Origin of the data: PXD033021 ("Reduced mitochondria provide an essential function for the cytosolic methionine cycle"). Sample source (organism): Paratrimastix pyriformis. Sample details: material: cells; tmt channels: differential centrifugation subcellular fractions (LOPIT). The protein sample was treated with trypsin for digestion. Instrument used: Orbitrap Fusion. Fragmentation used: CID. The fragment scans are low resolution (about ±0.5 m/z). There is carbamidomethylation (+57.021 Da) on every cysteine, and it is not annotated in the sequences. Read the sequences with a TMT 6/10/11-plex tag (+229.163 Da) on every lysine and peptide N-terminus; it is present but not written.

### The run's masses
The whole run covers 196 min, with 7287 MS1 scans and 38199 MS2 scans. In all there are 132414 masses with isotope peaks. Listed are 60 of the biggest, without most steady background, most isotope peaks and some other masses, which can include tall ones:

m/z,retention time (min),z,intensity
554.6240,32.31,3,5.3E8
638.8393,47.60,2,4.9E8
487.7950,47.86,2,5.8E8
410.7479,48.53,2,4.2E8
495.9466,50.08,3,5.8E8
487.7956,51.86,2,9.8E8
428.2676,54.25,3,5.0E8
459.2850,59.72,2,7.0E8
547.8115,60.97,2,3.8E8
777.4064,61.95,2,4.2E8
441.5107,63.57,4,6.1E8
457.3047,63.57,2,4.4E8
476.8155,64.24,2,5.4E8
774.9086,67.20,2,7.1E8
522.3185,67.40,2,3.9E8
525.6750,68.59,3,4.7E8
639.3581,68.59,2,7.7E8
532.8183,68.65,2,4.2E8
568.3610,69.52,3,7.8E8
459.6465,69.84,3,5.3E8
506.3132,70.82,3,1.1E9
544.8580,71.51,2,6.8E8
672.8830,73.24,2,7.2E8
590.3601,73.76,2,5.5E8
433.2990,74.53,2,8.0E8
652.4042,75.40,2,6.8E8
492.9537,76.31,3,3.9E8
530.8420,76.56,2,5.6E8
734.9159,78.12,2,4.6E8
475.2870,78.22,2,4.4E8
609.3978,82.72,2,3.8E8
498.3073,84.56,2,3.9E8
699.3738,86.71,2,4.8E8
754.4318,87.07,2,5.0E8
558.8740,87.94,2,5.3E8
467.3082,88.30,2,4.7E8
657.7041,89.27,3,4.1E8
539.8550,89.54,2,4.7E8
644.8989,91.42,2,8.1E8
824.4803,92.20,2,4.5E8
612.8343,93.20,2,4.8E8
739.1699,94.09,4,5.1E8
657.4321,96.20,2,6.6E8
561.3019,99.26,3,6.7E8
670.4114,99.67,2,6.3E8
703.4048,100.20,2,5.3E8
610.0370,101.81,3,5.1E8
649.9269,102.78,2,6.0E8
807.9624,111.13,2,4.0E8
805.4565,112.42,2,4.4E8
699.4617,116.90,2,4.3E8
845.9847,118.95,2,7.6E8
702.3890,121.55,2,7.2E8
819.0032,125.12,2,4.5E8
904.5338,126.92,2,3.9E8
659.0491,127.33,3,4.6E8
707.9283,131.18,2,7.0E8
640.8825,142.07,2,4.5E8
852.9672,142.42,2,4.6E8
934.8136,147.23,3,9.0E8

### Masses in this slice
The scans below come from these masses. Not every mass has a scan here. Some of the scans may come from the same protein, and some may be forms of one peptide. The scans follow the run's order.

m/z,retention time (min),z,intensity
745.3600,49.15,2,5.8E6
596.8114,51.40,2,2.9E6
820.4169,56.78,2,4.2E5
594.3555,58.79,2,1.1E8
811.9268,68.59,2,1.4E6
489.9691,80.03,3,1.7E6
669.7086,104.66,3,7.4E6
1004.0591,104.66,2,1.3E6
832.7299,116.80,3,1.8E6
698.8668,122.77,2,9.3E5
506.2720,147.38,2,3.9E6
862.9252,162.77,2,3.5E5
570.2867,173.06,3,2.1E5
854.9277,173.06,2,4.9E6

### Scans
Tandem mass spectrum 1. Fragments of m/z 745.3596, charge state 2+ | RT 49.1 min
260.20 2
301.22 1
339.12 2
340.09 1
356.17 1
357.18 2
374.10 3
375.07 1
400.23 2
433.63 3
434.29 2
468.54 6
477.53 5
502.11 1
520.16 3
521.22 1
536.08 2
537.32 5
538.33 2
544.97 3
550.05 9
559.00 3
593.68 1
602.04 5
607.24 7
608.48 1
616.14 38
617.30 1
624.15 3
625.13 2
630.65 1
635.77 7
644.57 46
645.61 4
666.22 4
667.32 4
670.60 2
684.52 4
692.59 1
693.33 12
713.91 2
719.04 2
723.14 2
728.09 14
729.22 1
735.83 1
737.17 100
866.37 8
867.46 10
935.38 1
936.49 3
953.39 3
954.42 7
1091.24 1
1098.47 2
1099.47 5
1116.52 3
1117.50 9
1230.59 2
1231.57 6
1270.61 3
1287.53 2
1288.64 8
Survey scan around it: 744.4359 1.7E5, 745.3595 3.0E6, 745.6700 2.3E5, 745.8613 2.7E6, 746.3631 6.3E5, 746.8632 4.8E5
Hits:
1. AVHEAESYNGPS | 0.99
Source protein: Pyruvate:ferredoxin oxidoreductase (PAPYR_5359, A0ABQ8UHW7)
Ions assigned: y4-NH3+ at 357.18, y4+ at 374.10, b8-H2O++ at 550.05, y6-NH3+ at 607.24, b9++ at 616.14, y6+ at 624.15, b10++ at 644.57, b4+ at 666.22, b11++ at 693.33, b6+ at 866.37, b8+ at 1116.52, b9+ at 1230.59, b10-NH3+ at 1270.61, b10+ at 1287.53

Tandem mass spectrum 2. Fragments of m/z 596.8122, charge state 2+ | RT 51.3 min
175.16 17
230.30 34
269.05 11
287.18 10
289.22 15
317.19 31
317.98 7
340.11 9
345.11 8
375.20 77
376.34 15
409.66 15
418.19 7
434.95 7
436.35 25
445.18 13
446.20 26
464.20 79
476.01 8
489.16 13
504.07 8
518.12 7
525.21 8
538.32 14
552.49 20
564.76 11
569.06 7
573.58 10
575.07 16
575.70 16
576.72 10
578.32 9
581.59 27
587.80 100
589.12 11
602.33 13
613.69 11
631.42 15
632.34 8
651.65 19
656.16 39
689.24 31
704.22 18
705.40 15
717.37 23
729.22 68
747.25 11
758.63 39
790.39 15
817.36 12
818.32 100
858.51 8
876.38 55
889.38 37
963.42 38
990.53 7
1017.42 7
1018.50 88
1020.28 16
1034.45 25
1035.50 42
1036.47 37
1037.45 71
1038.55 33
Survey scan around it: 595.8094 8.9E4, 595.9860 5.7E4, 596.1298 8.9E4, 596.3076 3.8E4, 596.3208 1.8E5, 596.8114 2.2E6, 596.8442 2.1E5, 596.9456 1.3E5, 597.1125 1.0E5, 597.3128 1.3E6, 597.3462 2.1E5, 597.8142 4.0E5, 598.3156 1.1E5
Hits:
1. SFPQEAER | 0.99
Source protein: Pyruvate:ferredoxin oxidoreductase (PAPYR_5359, A0ABQ8UHW7)
Ions assigned: y1+ at 175.16, a1+ at 289.22, b1+ at 317.19, y3+ at 375.20, y3+ 13C at 376.34, a2+ at 436.35, b2-H2O+ at 446.20, b2+ at 464.20, y4+ at 504.07, precursor-H2O++ at 587.80, b4+ at 689.24, y6+ at 729.22, b5+ at 818.32, y7+ at 876.38, b6+ at 889.38, a7+ at 990.53, b7+ at 1018.50

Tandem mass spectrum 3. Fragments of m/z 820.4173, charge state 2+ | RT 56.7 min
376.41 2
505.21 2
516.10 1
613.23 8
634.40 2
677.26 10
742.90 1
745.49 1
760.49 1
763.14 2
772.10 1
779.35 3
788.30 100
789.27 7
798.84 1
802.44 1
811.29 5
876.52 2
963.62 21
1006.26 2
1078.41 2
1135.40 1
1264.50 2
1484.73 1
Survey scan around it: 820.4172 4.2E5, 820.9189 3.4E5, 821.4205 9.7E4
Hits:
1. GGM[Oxidation]AN[Deamidated]SIEEEK | 0.99
Source protein: Pyruvate:ferredoxin oxidoreductase (PAPYR_5359, A0ABQ8UHW7)
Ions assigned: y3+ at 634.40, b5+ at 677.26, y4+ at 763.14, precursor-H2O++ at 811.29, y6+ at 963.62, b10+ at 1264.50

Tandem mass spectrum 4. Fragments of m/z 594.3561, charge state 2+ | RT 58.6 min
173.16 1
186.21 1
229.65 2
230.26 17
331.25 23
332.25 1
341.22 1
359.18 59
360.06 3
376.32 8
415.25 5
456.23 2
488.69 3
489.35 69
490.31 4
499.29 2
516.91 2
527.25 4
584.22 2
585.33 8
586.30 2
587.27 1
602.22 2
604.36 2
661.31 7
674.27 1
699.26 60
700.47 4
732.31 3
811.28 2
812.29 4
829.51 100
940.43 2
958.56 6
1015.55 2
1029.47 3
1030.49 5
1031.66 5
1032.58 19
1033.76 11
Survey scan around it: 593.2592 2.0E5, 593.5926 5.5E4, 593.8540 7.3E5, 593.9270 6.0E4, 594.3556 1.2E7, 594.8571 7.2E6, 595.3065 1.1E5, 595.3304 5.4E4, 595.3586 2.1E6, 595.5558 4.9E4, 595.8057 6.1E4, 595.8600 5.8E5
Hits:
1. EPAGDLK | 0.99
Source protein: Pyruvate:ferredoxin oxidoreductase (PAPYR_5359, A0ABQ8UHW7)
Ions assigned: a1+ or y4++ at 331.25, b1+ at 359.18, b1+ 13C at 360.06, y1+ at 376.32, y6++ at 415.25, b2+ at 456.23, y2+ at 489.35, y2+ 13C at 490.31, a3+ at 499.29, b3+ at 527.25, precursor-H2O++ at 585.33, y3+ at 604.36, y4+ at 661.31, b5+ at 699.26, y5+ at 732.31, b6+ at 812.29, y6+ at 829.51

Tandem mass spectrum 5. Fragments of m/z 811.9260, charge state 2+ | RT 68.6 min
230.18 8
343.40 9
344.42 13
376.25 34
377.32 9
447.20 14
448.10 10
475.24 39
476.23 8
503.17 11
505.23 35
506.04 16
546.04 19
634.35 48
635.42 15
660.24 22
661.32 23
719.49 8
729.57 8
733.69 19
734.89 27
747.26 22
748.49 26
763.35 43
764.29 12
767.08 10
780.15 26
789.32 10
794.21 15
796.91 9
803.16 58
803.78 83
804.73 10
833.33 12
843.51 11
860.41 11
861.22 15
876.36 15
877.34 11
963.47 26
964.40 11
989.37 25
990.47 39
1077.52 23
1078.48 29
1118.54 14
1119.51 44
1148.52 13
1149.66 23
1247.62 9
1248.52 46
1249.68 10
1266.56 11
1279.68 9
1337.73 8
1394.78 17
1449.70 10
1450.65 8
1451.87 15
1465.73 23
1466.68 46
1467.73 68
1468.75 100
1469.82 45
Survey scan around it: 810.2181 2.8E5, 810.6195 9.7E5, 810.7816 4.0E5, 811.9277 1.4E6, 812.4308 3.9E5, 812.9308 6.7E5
Relative to scan 3, the neutral mass is about 16.98 Da lighter. Shared peaks include scan 3's y3+, y4+ and y6+. Shifted by that mass: scan 3's b5+ to 660.24, b10+ to 1247.62.
Hits:
1. GGMANSIEEEK | 0.99
Source protein: Pyruvate:ferredoxin oxidoreductase (PAPYR_5359, A0ABQ8UHW7)
Ions assigned: y1+ at 376.25, y1+ 13C at 377.32, a3+ at 447.20, b3+ at 475.24, b3+ 13C at 476.23, y2+ at 505.23, y2+ 13C at 506.04, y3+ at 634.35, y3+ 13C at 635.42, b5+ at 660.24, b6+ at 747.26, y4+ at 763.35, y4+ 13C at 764.29, precursor-H2O++ at 803.16, precursor-NH3++ at 803.78, b7+ at 860.41, y5+ at 876.36, y5+ 13C at 877.34, y6+ at 963.47, y6+ 13C at 964.40, b8+ at 989.37, y7+ at 1077.52, b9+ at 1118.54, y8+ at 1148.52, b10+ at 1247.62, y9+ at 1279.68

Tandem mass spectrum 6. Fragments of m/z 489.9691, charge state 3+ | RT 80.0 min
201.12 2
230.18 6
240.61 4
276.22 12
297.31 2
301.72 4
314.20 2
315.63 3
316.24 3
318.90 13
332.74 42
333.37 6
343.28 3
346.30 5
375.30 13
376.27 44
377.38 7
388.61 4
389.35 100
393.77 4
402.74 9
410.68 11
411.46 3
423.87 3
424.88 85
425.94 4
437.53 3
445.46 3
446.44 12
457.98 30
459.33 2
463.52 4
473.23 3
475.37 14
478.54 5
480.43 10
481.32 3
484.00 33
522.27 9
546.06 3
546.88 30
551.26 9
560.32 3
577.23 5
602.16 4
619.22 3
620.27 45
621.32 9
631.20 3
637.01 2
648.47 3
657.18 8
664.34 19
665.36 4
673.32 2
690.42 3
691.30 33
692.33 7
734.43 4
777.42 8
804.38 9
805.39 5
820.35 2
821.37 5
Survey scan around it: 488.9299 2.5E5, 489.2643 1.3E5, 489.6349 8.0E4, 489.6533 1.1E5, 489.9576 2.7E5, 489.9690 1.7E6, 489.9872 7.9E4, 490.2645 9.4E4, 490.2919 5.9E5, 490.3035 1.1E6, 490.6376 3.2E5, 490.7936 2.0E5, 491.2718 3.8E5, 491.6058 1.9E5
Hits:
1. LHALLAEDK | 0.99
Source protein: Pyruvate:ferredoxin oxidoreductase (PAPYR_5359, A0ABQ8UHW7)
Ions assigned: b3++ at 276.22, b4++ at 332.74, b1+ at 343.28, y4++ at 346.30, y1+ at 376.27, y1+ 13C at 377.38, b5++ at 389.35, y5++ at 402.74, b6++ at 424.88, y6++ at 459.33, y2-H2O+ at 473.23, b7-H2O++ or b2+ at 480.43, precursor-H2O+++ at 484.00, b8++ at 546.88, b3+ at 551.26, y3+ at 620.27, y3+ 13C at 621.32, b4+ at 664.34, b4+ 13C at 665.36, y4+ at 691.30, y4+ 13C at 692.33, b5+ at 777.42, y5+ at 804.38, y5+ 13C at 805.39

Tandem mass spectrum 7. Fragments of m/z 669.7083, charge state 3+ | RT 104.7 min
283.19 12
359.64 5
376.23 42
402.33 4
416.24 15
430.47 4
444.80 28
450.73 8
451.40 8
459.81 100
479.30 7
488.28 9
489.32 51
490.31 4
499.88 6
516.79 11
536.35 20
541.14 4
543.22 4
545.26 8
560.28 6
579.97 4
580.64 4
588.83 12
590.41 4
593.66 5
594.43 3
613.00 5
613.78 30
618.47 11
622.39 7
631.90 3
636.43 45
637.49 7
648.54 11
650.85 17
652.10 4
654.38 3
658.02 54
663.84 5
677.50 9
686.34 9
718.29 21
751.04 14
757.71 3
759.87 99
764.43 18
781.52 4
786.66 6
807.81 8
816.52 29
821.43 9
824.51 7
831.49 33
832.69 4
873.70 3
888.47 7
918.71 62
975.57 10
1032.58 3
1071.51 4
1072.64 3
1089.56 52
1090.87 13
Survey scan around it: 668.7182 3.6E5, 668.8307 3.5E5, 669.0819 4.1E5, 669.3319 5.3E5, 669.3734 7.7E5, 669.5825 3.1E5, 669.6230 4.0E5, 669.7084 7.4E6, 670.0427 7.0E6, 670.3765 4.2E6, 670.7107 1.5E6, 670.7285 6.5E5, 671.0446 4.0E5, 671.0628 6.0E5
Hits:
1. VASCAIGSNPGQFLK | 0.99
Source protein: Pyruvate:ferredoxin oxidoreductase (PAPYR_5359, A0ABQ8UHW7)
Ions assigned: y1+ at 376.23, b6++ at 416.24, b7++ at 444.80, y6++ at 459.81, b8-H2O++ at 479.30, b8++ at 488.28, y2+ at 489.32, y2+ 13C at 490.31, y7++ at 516.79, b9-H2O++ at 536.35, b9++ at 545.26, y8++ at 560.28, y9++ at 588.83, y3-H2O+ at 618.47, b11++ at 622.39, y3+ at 636.43, y3+ 13C at 637.49, b12-H2O++ at 677.50, b12++ at 686.34, b5+ at 718.29, b13-H2O++ at 751.04, b13++ at 759.87, y4+ at 764.43, b14++ at 816.52, y5+ at 821.43, b6+ at 831.49, b7+ at 888.47, y6+ at 918.71, b8+ at 975.57, y7+ at 1032.58, b9-H2O+ at 1071.51, b9+ at 1089.56

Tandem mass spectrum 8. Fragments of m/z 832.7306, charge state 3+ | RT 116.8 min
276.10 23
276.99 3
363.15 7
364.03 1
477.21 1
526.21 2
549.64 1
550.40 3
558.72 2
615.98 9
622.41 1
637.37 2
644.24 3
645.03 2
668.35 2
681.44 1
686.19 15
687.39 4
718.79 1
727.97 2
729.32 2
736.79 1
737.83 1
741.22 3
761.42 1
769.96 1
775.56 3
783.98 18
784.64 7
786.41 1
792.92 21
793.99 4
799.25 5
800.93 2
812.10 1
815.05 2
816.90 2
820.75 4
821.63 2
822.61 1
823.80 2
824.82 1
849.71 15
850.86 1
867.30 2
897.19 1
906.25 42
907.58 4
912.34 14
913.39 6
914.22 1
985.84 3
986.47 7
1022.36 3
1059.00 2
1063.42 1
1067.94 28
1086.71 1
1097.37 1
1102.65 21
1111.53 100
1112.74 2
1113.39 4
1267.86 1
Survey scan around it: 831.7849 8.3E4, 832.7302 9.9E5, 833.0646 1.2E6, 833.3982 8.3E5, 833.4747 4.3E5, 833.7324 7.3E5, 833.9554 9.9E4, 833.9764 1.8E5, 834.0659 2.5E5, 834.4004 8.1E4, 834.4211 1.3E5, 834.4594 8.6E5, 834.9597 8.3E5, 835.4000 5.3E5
Hits:
1. AVHEAESYNGPSILICYSPC | 0.99
Source protein: Pyruvate:ferredoxin oxidoreductase (PAPYR_5359, A0ABQ8UHW7)
Ions assigned: y2+ at 276.10, y3+ at 363.15, y3+ 13C at 364.03, y4+ at 526.21, b8++ at 558.72, b9++ at 615.98, b10++ at 644.24, y5+ at 686.19, b13-H2O++ at 783.98, b13++ at 792.92, y6+ at 799.25, b14++ at 849.71, b15++ at 906.25, y7+ at 912.34, y7+ 13C at 913.39, b16++ at 986.47, b17++ at 1067.94, b18++ at 1111.53

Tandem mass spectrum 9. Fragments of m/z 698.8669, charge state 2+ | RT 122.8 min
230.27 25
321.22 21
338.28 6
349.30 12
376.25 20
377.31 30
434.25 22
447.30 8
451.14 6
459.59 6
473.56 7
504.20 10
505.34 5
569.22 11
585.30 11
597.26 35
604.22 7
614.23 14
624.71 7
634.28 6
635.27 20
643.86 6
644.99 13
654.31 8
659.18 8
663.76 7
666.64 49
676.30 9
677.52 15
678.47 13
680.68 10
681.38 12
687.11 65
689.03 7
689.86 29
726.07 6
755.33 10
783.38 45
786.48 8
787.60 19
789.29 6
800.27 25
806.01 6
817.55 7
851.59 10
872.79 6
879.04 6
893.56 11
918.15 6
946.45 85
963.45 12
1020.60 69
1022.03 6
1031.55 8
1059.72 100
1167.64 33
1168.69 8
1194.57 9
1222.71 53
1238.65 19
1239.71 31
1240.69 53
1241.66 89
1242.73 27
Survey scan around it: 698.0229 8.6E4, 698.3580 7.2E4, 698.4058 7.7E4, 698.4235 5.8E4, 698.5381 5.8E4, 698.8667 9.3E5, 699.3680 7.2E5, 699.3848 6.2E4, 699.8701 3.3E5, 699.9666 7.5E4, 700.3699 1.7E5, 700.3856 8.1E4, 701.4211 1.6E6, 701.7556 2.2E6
Hits:
1. FGYWYLYR | 0.99
Source protein: Pyruvate:ferredoxin oxidoreductase (PAPYR_5359, A0ABQ8UHW7)
Ions assigned: y2-NH3+ at 321.22, y2+ at 338.28, a1+ at 349.30, b1+ at 377.31, b2+ at 434.25, y3+ at 451.14, a3+ at 569.22, b3+ at 597.26, y4+ at 614.23, precursor-H2O++ at 689.86, b4+ at 783.38, y5+ at 800.27, b5+ at 946.45, y6+ at 963.45, y7+ at 1020.60, a6+ at 1031.55, b6+ at 1059.72, a7+ at 1194.57, b7+ at 1222.71

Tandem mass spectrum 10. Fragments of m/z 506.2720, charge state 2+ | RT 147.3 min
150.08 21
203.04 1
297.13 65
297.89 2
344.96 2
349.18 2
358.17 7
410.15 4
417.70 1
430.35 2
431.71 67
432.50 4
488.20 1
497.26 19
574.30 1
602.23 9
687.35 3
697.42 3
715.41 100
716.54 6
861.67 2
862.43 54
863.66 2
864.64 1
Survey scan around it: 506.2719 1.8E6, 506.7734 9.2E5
Hits:
1. DLGSIFM | 0.99
Source protein: Pyruvate:ferredoxin oxidoreductase (PAPYR_5359, A0ABQ8UHW7)
Ions assigned: y1+ at 150.08, y2+ at 297.13, y3+ at 410.15, a2+ at 430.35, y4+ or b3-H2O+ at 497.26, b4+ at 602.23, a5+ at 687.35, b5-H2O+ at 697.42, b5+ at 715.41, b5+ 13C at 716.54, b6+ at 862.43

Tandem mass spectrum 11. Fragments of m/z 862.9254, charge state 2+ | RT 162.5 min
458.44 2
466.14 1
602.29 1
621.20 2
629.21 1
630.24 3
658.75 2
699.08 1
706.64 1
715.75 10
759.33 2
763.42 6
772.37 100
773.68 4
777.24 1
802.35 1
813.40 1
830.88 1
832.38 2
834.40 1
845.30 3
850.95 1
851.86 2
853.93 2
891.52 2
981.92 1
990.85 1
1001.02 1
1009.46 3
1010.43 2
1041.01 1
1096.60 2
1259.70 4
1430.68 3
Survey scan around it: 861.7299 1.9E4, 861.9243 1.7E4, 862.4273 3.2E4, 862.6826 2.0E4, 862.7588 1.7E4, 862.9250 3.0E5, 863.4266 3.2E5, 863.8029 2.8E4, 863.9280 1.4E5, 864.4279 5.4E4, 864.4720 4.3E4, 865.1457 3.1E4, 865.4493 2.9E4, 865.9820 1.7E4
Hits:
1. DLGSIFM[Oxidation]SYGNIY | 0.99
Source protein: Pyruvate:ferredoxin oxidoreductase (PAPYR_5359, A0ABQ8UHW7)
Ions assigned: b5+ at 715.75, y7-H2O+ at 845.30, precursor-H2O++ at 853.93, b7+ at 1009.46, b8+ at 1096.60, b9+ at 1259.70, b11+ at 1430.68

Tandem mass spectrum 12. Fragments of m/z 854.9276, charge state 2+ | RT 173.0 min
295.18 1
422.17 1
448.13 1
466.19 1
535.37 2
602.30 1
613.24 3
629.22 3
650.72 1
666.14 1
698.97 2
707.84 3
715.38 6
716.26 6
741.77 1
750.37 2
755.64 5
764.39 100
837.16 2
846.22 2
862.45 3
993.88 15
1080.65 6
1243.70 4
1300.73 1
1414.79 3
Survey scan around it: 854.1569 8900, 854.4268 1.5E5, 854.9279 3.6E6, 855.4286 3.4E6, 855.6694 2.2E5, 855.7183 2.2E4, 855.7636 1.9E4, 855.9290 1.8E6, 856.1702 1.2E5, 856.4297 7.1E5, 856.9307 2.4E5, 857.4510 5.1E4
Against scan 11, the neutral mass is about 16.00 Da lighter. Shared peaks include that scan's b5+. Moved by the same mass: scan 11's b7+ to 993.88, b8+ to 1080.65, b9+ to 1243.70, b11+ to 1414.79.
Hits:
1. DLGSIFMSYGNIY | 0.99
Source protein: Pyruvate:ferredoxin oxidoreductase (PAPYR_5359, A0ABQ8UHW7)
Ions assigned: y2+ at 295.18, y4+ at 466.19, b4+ at 602.30, y5+ at 629.22, b5+ at 715.38, b6+ at 862.45, b7+ at 993.88, b8+ at 1080.65, b9+ at 1243.70, b10+ at 1300.73, b11+ at 1414.79

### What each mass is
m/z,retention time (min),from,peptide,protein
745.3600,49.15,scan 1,AVHEAESYNGPS,Pyruvate:ferredoxin oxidoreductase (A0ABQ8UHW7)
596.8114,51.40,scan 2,SFPQEAER,Pyruvate:ferredoxin oxidoreductase (A0ABQ8UHW7)
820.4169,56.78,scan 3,GGM[Oxidation]AN[Deamidated]SIEEEK,Pyruvate:ferredoxin oxidoreductase (A0ABQ8UHW7)
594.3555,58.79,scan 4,EPAGDLK,Pyruvate:ferredoxin oxidoreductase (A0ABQ8UHW7)
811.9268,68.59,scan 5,GGMANSIEEEK,Pyruvate:ferredoxin oxidoreductase (A0ABQ8UHW7)
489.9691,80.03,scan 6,LHALLAEDK,Pyruvate:ferredoxin oxidoreductase (A0ABQ8UHW7)
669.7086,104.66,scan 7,VASCAIGSNPGQFLK,Pyruvate:ferredoxin oxidoreductase (A0ABQ8UHW7)
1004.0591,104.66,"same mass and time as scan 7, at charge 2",VASCAIGSNPGQFLK,Pyruvate:ferredoxin oxidoreductase (A0ABQ8UHW7)
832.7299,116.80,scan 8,AVHEAESYNGPSILICYSPC,Pyruvate:ferredoxin oxidoreductase (A0ABQ8UHW7)
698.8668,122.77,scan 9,FGYWYLYR,Pyruvate:ferredoxin oxidoreductase (A0ABQ8UHW7)
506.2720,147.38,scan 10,DLGSIFM,Pyruvate:ferredoxin oxidoreductase (A0ABQ8UHW7)
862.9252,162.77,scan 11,DLGSIFM[Oxidation]SYGNIY,Pyruvate:ferredoxin oxidoreductase (A0ABQ8UHW7)
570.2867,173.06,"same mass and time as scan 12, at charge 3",DLGSIFMSYGNIY,Pyruvate:ferredoxin oxidoreductase (A0ABQ8UHW7)
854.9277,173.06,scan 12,DLGSIFMSYGNIY,Pyruvate:ferredoxin oxidoreductase (A0ABQ8UHW7)

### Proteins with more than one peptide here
- Scans 1, 2, 3, 4, 5, 6, 7, 8, 9, 10, 11 and 12: 10 peptides of Pyruvate:ferredoxin oxidoreductase (PAPYR_5359, A0ABQ8UHW7). These scans cover residues 1032-1079, 1086-1096, 1101-1108, 1127-1133 and 1148-1164 of its 1200 residues.